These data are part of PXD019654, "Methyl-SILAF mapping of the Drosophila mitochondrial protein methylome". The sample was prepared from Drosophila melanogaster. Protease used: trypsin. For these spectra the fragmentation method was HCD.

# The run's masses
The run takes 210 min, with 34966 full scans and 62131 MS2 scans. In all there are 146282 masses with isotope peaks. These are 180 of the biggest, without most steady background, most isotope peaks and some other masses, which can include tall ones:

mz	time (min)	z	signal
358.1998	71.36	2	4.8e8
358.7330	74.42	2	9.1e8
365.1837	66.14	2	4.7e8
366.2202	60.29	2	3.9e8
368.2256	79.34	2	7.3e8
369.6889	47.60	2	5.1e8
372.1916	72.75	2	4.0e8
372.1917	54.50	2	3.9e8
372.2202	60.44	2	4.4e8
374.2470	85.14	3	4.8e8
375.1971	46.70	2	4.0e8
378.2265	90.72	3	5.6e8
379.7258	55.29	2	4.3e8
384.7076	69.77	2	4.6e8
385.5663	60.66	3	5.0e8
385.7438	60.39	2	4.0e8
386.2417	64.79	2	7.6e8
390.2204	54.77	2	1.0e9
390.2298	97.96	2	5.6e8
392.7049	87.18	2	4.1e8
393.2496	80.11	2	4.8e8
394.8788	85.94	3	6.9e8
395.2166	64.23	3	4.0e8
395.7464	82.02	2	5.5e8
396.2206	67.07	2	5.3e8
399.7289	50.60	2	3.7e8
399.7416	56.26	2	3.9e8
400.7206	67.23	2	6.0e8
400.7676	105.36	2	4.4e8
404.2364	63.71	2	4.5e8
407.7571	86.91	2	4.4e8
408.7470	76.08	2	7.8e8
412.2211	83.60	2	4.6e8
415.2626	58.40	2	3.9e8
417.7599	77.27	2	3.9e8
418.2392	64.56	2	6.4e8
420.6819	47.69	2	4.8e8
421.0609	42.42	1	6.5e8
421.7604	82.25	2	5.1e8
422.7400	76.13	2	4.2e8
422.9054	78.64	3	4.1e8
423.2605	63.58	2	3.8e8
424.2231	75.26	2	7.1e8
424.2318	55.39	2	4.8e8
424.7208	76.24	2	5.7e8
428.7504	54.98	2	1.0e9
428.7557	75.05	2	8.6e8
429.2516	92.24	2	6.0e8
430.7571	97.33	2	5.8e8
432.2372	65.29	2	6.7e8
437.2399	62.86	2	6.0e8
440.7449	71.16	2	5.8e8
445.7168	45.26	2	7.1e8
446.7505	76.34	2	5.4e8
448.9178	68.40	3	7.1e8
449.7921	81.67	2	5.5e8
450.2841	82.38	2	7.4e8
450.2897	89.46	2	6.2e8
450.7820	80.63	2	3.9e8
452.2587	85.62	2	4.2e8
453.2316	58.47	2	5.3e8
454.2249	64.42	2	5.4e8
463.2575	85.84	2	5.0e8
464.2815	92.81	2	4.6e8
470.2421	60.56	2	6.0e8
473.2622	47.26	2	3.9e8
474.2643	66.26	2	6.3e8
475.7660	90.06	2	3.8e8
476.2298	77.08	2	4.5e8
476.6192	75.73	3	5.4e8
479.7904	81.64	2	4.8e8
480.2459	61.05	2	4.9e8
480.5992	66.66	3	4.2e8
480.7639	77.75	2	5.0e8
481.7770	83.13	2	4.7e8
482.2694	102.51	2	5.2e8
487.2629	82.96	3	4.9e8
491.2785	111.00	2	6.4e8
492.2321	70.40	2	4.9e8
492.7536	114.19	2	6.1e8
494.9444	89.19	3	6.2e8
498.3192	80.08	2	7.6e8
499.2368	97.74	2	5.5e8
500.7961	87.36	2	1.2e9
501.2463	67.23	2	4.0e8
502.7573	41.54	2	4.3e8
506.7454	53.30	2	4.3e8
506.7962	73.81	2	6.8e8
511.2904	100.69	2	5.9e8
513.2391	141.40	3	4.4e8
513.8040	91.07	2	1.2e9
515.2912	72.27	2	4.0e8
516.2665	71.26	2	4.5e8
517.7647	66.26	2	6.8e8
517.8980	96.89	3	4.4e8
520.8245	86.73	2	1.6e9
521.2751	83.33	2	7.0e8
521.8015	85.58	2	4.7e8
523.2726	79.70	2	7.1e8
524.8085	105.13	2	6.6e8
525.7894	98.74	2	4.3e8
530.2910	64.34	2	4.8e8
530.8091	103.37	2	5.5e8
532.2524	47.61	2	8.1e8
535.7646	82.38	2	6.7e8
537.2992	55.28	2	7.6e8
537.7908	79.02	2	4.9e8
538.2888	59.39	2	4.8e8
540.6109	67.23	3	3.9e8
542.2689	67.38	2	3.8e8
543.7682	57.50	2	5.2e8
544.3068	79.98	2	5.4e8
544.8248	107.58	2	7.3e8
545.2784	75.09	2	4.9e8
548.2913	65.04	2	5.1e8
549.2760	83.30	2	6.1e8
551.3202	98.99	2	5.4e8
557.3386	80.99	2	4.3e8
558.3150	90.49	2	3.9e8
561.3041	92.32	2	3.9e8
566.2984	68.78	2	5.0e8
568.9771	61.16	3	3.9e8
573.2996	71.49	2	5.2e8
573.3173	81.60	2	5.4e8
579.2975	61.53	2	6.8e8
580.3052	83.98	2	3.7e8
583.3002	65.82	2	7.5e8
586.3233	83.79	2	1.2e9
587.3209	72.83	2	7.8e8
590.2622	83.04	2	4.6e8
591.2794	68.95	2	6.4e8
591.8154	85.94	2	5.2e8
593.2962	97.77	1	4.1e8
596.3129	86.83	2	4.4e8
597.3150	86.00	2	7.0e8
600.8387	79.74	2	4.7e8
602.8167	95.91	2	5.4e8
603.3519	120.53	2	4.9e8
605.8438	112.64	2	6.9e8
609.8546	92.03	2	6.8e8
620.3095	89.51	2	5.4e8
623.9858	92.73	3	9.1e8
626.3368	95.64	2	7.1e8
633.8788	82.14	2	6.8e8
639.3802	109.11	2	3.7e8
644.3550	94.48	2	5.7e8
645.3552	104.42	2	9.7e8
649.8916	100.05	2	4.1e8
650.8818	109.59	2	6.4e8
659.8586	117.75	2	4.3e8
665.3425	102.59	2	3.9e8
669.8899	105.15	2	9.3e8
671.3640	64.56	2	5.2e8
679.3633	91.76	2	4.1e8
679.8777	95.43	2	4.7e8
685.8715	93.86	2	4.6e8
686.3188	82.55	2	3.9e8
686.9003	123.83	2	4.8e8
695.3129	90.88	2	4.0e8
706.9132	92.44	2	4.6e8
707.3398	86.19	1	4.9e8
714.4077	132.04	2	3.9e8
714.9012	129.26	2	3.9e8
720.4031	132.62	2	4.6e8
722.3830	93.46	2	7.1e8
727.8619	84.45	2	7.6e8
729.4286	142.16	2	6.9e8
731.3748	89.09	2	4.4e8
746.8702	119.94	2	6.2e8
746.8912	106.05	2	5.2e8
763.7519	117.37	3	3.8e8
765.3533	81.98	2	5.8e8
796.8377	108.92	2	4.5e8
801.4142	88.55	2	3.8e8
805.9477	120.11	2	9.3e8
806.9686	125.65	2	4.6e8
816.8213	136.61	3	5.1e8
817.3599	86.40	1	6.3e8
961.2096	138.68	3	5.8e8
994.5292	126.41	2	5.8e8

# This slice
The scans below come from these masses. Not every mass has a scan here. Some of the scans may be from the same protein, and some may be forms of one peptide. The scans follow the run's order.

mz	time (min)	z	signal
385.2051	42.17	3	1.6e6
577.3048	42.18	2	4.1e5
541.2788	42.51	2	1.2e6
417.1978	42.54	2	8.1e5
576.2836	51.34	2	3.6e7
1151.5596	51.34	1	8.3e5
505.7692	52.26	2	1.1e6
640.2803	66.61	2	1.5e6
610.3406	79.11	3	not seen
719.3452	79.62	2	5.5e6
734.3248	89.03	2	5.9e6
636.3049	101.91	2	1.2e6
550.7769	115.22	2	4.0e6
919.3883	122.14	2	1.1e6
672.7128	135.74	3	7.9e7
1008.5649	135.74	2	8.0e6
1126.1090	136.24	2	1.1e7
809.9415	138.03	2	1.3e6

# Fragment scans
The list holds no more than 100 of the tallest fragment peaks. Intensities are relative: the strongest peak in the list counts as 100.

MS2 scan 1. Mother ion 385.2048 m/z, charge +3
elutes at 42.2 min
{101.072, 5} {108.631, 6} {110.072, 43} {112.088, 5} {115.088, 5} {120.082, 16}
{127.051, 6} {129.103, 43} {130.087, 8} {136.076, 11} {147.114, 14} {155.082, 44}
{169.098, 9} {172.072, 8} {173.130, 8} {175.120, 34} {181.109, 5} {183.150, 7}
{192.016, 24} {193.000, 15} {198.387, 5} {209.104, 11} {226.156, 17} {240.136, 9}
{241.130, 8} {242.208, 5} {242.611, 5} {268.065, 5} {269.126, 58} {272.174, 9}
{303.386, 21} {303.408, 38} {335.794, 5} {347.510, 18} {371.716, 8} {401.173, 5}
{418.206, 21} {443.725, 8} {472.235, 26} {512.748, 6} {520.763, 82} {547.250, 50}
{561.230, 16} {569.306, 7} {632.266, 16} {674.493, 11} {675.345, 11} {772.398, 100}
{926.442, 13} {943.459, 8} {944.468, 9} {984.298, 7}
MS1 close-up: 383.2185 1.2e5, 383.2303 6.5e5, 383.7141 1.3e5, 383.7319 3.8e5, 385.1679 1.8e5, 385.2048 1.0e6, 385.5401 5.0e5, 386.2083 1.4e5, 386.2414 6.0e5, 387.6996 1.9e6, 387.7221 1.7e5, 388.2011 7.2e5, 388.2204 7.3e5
Ion assignments: R-17 immonium 112.088, y1 175.120, a2 183.150, internal-PGN 269.126, y9^3+ 347.510, y3 418.206, y7^2+ 443.725, y8^2+ 472.235, y9^2+ 520.763, y4 547.250, y5 675.345, y6 772.398, y8-17 926.442, y8 943.459, y8 isotope 944.468
Top candidate: LPGNPKENER (99%)
Source protein: RE30975p (CG16787, Q8SYW2)

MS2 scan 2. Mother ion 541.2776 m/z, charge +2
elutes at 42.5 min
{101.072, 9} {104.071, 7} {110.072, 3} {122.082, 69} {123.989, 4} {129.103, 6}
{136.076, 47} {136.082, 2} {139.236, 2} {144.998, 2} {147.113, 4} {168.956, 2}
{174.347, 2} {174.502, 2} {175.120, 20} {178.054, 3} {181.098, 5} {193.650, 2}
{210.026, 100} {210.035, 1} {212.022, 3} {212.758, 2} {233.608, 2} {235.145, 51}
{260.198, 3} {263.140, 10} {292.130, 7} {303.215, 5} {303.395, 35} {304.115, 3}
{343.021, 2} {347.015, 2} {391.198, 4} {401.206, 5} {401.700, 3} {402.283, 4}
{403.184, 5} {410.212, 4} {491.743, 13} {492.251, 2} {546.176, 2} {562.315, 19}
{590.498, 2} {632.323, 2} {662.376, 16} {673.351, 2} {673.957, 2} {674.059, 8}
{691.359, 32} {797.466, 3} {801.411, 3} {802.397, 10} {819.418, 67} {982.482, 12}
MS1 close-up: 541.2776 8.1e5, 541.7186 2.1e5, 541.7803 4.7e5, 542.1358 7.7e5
Ion assignments: Q immonium 101.072, Y immonium 136.076, y1 175.120, a2 235.145, b2 263.140, internal-YQ 292.130, y2 303.215, b3 391.198, y6-18^2+ 401.206, y6-17^2+ 401.700, y3 402.283, y6^2+ 410.212, y7^2+ 491.743, y4 562.315, y5-18 673.351, y5 691.359, y6-18 801.411, y6-17 802.397, y6 819.418, y7 982.482
Top candidate: VYQEC(cam)VKR (99%)
Source protein: TP53-regulated inhibitor of apoptosis 1 (Triap1, A1ZAX2)

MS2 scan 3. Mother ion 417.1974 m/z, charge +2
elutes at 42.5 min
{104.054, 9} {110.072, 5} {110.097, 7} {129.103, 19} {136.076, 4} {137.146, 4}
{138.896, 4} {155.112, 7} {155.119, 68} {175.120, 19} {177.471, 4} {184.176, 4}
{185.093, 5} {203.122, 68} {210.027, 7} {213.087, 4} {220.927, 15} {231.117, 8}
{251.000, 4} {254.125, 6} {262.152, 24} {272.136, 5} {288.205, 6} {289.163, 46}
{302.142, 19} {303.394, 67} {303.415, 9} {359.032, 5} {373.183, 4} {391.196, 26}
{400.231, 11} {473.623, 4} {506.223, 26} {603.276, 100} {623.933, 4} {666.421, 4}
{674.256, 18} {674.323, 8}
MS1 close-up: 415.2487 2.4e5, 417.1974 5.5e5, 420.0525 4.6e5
Ion assignments: M immonium 104.054, y1 175.120, internal-PD-28 185.093, a2 203.122, internal-PD 213.087, b2 231.117, y2 262.152, y5^2+ 302.142, y3-18 373.183, y3 391.196, y4 506.223, y5 603.276
Top candidate: VMPDESR (99%)
Source protein: RE30975p (CG16787, Q8SYW2)

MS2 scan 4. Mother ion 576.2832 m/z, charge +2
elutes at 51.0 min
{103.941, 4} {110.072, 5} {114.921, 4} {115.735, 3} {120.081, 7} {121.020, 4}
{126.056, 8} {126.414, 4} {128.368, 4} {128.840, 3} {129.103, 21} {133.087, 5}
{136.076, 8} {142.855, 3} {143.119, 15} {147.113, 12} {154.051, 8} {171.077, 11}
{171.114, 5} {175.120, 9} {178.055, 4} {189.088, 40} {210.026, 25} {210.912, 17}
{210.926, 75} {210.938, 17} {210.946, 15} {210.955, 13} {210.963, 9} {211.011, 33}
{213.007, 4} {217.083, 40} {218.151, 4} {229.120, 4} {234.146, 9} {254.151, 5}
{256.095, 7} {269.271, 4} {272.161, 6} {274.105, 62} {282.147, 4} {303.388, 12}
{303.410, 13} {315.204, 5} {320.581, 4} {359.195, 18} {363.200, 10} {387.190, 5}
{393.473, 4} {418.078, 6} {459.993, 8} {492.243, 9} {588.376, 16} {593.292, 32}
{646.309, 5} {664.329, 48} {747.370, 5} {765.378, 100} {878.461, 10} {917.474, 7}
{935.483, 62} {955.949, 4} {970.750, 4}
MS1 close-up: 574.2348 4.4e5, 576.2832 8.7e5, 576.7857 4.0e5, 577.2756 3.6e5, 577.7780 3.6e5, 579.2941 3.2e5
Ion assignments: internal-GL-28 143.119, internal-GL 171.114, y1 175.120, a2 189.088, b2 217.083, internal-GLT-18 254.151, b3-18 256.095, internal-GLT 272.161, b3 274.105, a4 359.195, y3 363.200, b4 387.190, y4 492.243, y5 593.292, y6 664.329, y7-18 747.370, y7 765.378, y8 878.461, y9-18 917.474, y9 935.483
Top candidate: SEGLTATETSR (99%)
Source protein: Alpha-aminoadipic semialdehyde synthase, mitochondrial (BEST:CK02318, Q6NP53)

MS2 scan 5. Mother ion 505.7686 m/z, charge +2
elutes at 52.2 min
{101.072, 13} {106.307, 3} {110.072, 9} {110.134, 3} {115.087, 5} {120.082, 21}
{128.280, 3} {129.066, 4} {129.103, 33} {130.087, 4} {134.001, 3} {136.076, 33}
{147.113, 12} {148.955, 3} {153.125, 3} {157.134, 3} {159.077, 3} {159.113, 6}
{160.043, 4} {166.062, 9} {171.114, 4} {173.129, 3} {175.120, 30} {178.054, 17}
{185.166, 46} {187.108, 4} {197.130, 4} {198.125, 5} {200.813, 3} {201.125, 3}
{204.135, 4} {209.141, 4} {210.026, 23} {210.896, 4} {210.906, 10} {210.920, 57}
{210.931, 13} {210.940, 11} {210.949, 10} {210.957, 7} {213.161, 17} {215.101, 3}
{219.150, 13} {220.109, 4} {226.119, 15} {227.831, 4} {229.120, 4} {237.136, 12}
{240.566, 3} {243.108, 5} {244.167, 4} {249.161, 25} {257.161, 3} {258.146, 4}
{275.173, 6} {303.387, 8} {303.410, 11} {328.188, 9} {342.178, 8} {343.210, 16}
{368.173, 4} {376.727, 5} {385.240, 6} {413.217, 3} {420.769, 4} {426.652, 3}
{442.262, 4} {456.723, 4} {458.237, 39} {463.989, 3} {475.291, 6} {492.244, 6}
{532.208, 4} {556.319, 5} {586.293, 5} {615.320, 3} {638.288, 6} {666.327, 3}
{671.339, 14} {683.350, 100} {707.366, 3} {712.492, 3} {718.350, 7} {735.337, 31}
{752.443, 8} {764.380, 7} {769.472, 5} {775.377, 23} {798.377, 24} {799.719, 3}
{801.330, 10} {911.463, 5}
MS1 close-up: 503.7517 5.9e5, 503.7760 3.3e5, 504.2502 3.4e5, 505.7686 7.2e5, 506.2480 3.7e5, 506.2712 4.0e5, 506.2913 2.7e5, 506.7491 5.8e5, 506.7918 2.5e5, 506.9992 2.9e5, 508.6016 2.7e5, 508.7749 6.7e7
Ion assignments: Q immonium 101.072, y1 175.120, a2 185.166, b2 213.161, b3 328.188, y6^2+ 342.178, y4 458.237, y5 586.293, y6-17 666.327, y6 683.350, y7 798.377, y8 911.463
Top candidate: VLDPQPGER (99%)
Source protein: RH33950p (CG11109, Q6NNV8)

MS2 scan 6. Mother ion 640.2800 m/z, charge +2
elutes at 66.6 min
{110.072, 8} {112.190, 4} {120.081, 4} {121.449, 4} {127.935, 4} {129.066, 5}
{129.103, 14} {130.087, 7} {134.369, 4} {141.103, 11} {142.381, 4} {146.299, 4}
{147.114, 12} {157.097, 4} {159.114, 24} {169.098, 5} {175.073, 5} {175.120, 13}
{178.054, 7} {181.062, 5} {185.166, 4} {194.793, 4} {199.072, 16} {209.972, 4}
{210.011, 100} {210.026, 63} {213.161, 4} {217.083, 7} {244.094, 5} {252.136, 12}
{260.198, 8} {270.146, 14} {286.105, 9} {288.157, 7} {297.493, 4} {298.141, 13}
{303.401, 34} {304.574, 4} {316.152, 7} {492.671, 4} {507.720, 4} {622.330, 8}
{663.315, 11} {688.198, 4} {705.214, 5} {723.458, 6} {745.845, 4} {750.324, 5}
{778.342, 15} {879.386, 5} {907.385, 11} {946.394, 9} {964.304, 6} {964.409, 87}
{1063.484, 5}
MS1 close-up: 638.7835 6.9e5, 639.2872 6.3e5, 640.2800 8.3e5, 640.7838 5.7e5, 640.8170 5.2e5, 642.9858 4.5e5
Ion assignments: y1-18 129.103, y1-17 130.087, y1 147.114, b2-18 199.072, b2 217.083, y2 260.198, a3 288.157, b3-18 298.141, b3 316.152, y5 663.315, y6 778.342, y7 907.385, y8-18 946.394, y8 964.409, y9 1063.484
Top candidate: (ac)-SSVGEDC(cam)NELK (99%)
Source protein: TP53-regulated inhibitor of apoptosis 1 (Triap1, A1ZAX2)

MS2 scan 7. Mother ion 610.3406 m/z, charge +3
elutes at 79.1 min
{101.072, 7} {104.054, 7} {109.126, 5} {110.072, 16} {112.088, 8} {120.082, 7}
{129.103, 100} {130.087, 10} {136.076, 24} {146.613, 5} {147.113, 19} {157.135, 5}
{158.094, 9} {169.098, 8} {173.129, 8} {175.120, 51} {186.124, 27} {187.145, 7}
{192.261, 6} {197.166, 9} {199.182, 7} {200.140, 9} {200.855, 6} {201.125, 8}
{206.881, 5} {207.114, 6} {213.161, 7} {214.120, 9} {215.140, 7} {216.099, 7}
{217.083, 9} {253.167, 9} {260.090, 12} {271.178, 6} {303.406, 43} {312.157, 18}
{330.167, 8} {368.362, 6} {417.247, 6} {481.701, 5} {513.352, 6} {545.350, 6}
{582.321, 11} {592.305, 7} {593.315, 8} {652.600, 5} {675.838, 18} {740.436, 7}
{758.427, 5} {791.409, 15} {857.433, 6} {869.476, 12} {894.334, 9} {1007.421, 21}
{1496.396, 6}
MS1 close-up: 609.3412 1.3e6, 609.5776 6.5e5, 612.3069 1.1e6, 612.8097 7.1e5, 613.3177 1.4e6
Ion assignments: -
Top candidate: unidentified

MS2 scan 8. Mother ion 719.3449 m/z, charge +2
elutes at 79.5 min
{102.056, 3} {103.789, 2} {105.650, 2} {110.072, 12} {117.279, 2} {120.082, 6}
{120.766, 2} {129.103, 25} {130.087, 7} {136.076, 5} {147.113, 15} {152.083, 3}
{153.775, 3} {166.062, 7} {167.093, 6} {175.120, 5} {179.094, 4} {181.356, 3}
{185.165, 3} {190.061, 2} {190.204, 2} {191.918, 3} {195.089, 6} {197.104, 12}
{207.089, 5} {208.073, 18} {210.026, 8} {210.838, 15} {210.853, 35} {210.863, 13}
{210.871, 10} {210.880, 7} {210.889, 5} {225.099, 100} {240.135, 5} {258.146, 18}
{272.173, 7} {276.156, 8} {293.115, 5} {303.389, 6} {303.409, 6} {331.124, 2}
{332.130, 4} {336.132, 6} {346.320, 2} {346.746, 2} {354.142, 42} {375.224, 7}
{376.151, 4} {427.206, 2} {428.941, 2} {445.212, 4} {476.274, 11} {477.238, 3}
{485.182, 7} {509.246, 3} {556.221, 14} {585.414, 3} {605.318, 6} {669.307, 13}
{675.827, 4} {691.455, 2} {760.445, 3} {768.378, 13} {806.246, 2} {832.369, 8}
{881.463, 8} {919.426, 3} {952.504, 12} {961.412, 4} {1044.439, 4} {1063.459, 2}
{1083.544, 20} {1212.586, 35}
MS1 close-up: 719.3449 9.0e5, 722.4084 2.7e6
Ion assignments: -
Top candidate: no confident match

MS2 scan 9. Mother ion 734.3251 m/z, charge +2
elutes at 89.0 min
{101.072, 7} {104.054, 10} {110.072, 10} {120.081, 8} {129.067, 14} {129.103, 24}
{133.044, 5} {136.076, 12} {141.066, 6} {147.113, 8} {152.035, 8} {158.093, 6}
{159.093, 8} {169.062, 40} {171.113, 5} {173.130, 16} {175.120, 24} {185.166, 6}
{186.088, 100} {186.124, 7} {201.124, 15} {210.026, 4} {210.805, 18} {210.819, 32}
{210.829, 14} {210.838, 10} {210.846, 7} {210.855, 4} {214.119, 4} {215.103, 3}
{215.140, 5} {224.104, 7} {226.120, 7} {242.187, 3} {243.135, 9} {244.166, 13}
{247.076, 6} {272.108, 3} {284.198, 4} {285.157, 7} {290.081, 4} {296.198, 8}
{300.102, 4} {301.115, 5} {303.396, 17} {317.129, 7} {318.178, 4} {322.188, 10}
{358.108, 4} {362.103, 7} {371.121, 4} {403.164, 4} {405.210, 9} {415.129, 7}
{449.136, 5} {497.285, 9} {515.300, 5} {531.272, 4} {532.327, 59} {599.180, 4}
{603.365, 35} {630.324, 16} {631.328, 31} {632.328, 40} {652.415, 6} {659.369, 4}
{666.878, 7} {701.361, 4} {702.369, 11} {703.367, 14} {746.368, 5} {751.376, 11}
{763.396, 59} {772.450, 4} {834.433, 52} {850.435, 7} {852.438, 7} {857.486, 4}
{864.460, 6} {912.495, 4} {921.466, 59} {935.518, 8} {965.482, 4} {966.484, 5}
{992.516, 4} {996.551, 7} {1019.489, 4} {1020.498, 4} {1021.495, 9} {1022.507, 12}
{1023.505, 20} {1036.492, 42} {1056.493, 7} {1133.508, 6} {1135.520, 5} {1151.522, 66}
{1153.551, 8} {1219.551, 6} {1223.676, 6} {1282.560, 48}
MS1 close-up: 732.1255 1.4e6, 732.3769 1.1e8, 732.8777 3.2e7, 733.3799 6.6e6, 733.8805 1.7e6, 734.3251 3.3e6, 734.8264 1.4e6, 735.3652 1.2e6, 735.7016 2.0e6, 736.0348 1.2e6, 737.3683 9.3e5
Ion assignments: Q immonium 101.072, M immonium 104.054, F immonium 120.081, C(cam) immonium 133.044, a2 158.093, b2-17 169.062, y1 175.120, b2 186.088, internal-MD 247.076, b3-17 300.102, b3 317.129, y2 322.188, internal-MDD 362.103, b4-17 415.129, internal-MDDS 449.136, y4-17 515.300, y4 532.327, y5 603.365, y6-17 746.368, y6 763.396, y7 834.433, y8 921.466, y9 1036.492, y10-18 1133.508, y10 1151.522, y11 1282.560
Top candidate: GQMDDSAC(cam)APIFR (99%)
Source protein: TP53-regulated inhibitor of apoptosis 1 (Triap1, A1ZAX2)

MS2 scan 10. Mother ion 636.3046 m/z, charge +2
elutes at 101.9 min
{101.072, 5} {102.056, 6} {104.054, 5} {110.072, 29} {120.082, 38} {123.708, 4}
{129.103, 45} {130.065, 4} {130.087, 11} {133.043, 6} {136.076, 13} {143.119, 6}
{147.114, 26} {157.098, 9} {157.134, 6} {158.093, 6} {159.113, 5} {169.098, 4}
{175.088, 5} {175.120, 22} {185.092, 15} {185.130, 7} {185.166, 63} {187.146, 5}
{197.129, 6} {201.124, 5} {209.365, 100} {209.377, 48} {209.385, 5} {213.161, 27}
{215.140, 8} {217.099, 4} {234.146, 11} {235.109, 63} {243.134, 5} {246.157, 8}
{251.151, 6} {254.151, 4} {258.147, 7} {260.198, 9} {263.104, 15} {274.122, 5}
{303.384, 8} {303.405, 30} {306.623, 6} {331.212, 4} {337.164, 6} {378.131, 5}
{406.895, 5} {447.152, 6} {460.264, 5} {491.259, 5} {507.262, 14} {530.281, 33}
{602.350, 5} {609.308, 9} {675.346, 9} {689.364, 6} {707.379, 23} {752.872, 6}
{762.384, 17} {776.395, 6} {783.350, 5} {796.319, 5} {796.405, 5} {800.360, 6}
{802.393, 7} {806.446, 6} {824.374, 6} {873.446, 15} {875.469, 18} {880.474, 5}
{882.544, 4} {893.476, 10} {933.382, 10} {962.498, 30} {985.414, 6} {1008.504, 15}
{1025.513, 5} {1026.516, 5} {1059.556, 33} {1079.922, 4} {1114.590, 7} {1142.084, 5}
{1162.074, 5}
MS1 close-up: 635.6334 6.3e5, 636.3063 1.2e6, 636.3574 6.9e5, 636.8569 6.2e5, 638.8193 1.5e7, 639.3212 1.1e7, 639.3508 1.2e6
Ion assignments: F immonium 120.082, y1-18 129.103, y1-17 130.087, C(cam) immonium 133.043, y1 147.114, y2 234.146, a2 235.109, b2 263.104, b3 378.131, b4-18 447.152, y4 507.262, y6-18 689.364, y6 707.379, y7 806.446, y8-18 875.469, y8 893.476, y9 1008.504
Top candidate: DFDSVSIC(cam)LSK at M+1 (99%)
Source protein: LD34157p (Dmel\CG10184, Q9VCK6)

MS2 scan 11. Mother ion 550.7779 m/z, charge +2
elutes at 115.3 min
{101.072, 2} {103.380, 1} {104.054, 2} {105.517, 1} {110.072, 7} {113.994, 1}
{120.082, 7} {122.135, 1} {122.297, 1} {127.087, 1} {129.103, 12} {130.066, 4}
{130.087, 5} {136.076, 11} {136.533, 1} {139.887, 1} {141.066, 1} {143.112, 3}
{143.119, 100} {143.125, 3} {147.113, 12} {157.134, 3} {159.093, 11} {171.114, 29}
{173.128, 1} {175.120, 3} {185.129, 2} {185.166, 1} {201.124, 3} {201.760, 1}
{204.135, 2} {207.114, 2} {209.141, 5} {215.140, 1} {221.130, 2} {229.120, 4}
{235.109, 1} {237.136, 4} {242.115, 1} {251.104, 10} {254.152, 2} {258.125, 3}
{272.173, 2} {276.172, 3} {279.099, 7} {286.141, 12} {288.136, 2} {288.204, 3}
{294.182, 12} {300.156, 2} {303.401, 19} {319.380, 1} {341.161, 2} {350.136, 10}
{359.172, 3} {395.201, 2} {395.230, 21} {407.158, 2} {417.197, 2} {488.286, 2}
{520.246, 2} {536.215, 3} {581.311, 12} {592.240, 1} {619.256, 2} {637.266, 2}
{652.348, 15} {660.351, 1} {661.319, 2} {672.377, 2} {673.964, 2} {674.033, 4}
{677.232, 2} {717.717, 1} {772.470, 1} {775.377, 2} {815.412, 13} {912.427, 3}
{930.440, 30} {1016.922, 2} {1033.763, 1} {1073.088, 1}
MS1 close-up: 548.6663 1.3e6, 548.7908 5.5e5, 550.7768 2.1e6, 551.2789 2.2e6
Ion assignments: F immonium 120.082, y1-18 129.103, y1-17 130.087, Y immonium 136.076, a2 143.119, y1 147.113, W immonium 159.093, b2 171.114, internal-LD-28 201.124, internal-YA-28 207.114, internal-LD 229.120, internal-YA 235.109, internal-DY-28 251.104, internal-AW 258.125, y2-18 276.172, internal-DY 279.099, b3 286.141, internal-WT 288.136, y2 294.182, internal-AWT-18 341.161, internal-DYA 350.136, internal-AWT 359.172, y3 395.230, b5 520.246, internal-DYAW 536.215, y4 581.311, y5 652.348, y6 815.412, y7-18 912.427, y7 930.440
Top candidate: GLDYAWTFK (99%)
Source protein: Putative alpha-L-fucosidase (Fuca, Q9VTJ4)

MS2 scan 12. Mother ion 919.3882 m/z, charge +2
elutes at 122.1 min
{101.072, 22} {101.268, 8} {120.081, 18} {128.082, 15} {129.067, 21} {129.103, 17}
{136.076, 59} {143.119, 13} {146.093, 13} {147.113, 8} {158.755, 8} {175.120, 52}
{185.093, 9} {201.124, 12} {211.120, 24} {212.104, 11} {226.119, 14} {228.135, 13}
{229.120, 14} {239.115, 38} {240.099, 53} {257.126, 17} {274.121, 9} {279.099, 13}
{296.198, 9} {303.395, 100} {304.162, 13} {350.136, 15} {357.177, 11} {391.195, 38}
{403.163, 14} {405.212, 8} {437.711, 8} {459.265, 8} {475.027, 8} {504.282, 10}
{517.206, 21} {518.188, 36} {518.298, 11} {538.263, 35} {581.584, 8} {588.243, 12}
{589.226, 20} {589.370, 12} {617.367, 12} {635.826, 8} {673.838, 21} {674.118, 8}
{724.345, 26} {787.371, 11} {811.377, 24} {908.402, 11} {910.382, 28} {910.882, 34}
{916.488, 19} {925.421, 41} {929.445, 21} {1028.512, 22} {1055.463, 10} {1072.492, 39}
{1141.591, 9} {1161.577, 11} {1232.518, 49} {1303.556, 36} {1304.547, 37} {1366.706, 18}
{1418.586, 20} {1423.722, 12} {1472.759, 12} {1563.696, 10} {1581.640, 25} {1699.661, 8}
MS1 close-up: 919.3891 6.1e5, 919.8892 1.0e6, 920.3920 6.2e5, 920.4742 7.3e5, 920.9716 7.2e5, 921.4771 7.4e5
Ion assignments: a1 101.072, F immonium 120.081, Y immonium 136.076, y1 175.120, b2-18 239.115, b2-17 240.099, b2 257.126, internal-SW 274.121, internal-YD 279.099, y2 304.162, internal-YDA 350.136, y3 391.195, b3-17 403.163, b4-18 517.206, b4-17 518.188, y4 538.263, b5-18 588.243, b5-17 589.226, y5 724.345, y6 811.377, y7-17 908.402, prec-18^2+ 910.382, prec-17^2+ 910.882, y7 925.421, y8-17 1055.463, y8 1072.492, y9 1232.518, y10 1303.556, y10 isotope 1304.547, y11 1418.586, y12 1581.640
Top candidate: QQYDAC(cam)FNSWFSER (99%)
Source protein: TP53-regulated inhibitor of apoptosis 1 (Triap1, A1ZAX2)

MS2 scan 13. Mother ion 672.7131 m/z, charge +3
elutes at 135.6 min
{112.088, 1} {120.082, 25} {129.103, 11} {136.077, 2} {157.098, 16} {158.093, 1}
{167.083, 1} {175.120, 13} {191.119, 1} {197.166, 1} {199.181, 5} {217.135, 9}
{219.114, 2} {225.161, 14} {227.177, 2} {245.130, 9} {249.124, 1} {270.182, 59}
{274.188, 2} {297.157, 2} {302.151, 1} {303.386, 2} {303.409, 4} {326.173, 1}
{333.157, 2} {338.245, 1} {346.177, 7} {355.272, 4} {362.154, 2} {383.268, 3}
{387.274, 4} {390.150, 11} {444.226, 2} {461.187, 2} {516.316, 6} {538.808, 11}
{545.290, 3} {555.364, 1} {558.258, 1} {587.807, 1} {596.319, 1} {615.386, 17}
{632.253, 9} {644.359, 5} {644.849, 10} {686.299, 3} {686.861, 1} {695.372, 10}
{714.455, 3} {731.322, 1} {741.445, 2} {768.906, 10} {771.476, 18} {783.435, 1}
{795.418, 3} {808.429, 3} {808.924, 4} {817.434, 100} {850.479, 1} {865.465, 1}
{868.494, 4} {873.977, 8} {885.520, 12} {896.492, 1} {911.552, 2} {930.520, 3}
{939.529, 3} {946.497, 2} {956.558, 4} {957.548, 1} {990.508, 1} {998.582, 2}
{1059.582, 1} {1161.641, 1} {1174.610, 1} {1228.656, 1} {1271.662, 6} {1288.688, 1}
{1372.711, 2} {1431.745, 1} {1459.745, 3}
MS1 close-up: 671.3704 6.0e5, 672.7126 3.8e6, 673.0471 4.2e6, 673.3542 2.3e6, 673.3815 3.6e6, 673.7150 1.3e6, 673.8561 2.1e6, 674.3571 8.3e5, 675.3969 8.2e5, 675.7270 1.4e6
Ion assignments: R-17 immonium 112.088, F immonium 120.082, a2 129.103, Y immonium 136.077, b2 157.098, y1-17 158.093, y1 175.120, internal-LL-28 199.181, internal-PF-28 217.135, internal-LL 227.177, internal-PF 245.130, internal-FT 249.124, b3 270.182, internal-PDI 326.173, internal-PFT 346.177, a4 355.272, b4 383.268, y8^2+ 538.808, internal-PFTPD 558.258, y9-17^2+ 587.807, y9^2+ 596.319, y5 644.359, y10^2+ 644.849, y11-17^2+ 686.861, y11^2+ 695.372, y12^2+ 768.906, y6-17 783.435, y13-18^2+ 808.429, y13-17^2+ 808.924, y13^2+ 817.434, y14-17^2+ 865.465, y14^2+ 873.977, y15^2+ 930.520, y7-17 946.497, y8-17 1059.582, y9-17 1174.610, y10-17 1271.662, y10 1288.688, y11-17 1372.711
Top candidate: GVLLPFTPDIYRPMLQR (99%)
Source protein: Alpha-aminoadipic semialdehyde synthase, mitochondrial (BEST:CK02318, Q6NP53)

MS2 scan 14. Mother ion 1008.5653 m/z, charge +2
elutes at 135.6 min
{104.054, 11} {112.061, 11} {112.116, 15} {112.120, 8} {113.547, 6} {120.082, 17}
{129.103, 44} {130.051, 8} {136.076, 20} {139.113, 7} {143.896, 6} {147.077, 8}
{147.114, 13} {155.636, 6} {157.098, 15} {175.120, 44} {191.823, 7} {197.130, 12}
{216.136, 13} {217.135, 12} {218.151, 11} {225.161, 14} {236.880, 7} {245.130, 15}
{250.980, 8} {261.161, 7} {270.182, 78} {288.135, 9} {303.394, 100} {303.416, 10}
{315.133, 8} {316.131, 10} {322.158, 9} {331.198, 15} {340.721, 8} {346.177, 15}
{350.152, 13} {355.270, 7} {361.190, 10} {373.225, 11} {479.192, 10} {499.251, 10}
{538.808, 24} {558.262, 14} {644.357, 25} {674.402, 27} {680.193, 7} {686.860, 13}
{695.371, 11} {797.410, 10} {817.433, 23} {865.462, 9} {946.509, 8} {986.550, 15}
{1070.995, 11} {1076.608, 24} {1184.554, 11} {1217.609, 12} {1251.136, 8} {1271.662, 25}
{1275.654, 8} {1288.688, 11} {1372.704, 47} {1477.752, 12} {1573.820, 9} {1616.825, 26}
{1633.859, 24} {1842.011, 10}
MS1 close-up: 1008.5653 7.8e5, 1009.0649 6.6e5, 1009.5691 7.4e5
Same neutral mass as scan 13, in a different charge state and at about the same time. Shared peaks include that scan's b2, b3, y1, y5, y8^2+, y10, y11^2+ and y13^2+.
Ion assignments: M immonium 104.054, F immonium 120.082, a2 129.103, Y immonium 136.076, b2 157.098, y1 175.120, internal-PF-28 217.135, internal-PF 245.130, b3 270.182, internal-PFT 346.177, y8^2+ 538.808, internal-PFTPD 558.262, y5 644.357, y11-17^2+ 686.860, y11^2+ 695.371, y13^2+ 817.433, y14-17^2+ 865.462, y8 1076.608, y10-17 1271.662, y10 1288.688, y11-17 1372.704, y13-17 1616.825, y13 1633.859, b16 1842.011
Top candidate: GVLLPFTPDIYRPMLQR (99%)
Source protein: Alpha-aminoadipic semialdehyde synthase, mitochondrial (BEST:CK02318, Q6NP53)

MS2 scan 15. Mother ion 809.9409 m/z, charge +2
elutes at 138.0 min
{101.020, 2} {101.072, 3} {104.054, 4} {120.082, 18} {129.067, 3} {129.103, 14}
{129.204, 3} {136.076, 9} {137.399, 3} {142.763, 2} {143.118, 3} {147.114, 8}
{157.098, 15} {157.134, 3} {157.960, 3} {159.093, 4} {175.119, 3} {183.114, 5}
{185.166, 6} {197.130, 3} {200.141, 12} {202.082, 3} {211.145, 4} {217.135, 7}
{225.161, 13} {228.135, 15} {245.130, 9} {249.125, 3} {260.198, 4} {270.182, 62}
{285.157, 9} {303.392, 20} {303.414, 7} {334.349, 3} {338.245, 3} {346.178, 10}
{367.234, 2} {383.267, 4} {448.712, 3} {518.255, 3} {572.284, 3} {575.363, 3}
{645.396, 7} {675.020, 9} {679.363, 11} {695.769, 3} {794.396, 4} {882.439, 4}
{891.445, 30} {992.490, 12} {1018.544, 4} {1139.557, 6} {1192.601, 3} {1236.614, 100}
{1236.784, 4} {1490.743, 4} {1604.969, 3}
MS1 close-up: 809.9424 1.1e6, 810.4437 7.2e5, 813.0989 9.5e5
Compared with scan 14, the neutral mass is about 397.25 Da lighter. Recurring here: scan 14's b2 and b3. Shifted by that mass: scan 14's y8 to 679.363 (y5 here), y10 to 891.445 (y7 here), y13 to 1236.614 (y10 here).
Ion assignments: M immonium 104.054, F immonium 120.082, a2 129.103, Y immonium 136.076, b2 157.098, internal-LP 211.145, internal-PF-28 217.135, internal-PF 245.130, internal-FT 249.125, b3 270.182, internal-PFT 346.178, b4 383.267, y5 679.363, y6 794.396, y7 891.445, y8 992.490, y9 1139.557, y10 1236.614
Top candidate: GVLLPFTPDIYRPM (99%)
Source protein: Alpha-aminoadipic semialdehyde synthase, mitochondrial (BEST:CK02318, Q6NP53)

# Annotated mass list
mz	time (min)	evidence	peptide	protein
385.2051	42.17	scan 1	LPGNPKENER	RE30975p (Q8SYW2)
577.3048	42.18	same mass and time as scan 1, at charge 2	LPGNPKENER	RE30975p (Q8SYW2)
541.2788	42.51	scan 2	VYQEC(cam)VKR	Triap1
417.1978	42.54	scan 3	VMPDESR	RE30975p (Q8SYW2)
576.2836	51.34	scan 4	SEGLTATETSR	Alpha-aminoadipic semialdehyde synthase, mitochondrial (Q6NP53)
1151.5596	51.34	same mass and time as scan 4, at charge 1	SEGLTATETSR	Alpha-aminoadipic semialdehyde synthase, mitochondrial (Q6NP53)
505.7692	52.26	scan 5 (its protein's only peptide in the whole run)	VLDPQPGER	RH33950p (Q6NNV8) (rests on one peptide)
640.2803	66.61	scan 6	(ac)-SSVGEDC(cam)NELK	Triap1
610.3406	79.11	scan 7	no label	-
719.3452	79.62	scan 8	no label	-
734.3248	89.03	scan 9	GQMDDSAC(cam)APIFR	Triap1
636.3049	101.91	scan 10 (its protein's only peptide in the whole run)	DFDSVSIC(cam)LSK at M+1	LD34157p (Q9VCK6) (rests on one peptide)
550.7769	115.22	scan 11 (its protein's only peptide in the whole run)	GLDYAWTFK	Fuca (rests on one peptide)
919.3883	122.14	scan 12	QQYDAC(cam)FNSWFSER	Triap1
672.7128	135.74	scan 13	GVLLPFTPDIYRPMLQR	Alpha-aminoadipic semialdehyde synthase, mitochondrial (Q6NP53)
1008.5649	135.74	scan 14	GVLLPFTPDIYRPMLQR	Alpha-aminoadipic semialdehyde synthase, mitochondrial (Q6NP53)
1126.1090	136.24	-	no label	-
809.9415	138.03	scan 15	GVLLPFTPDIYRPM	Alpha-aminoadipic semialdehyde synthase, mitochondrial (Q6NP53)

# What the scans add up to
- Scans 1 and 3: 2 peptides of RE30975p (CG16787, Q8SYW2). These scans cover residues 68-77 and 220-226 of its 253 residues.
- Scans 2, 6, 9 and 12: 4 peptides of TP53-regulated inhibitor of apoptosis 1 (Triap1, A1ZAX2). These scans cover residues 2-26 and 30-50 of its 88 residues.
- Scans 4, 13, 14 and 15: 3 peptides of Alpha-aminoadipic semialdehyde synthase, mitochondrial (BEST:CK02318, Q6NP53). These scans cover residues 932-948 and 951-961 of its 964 residues.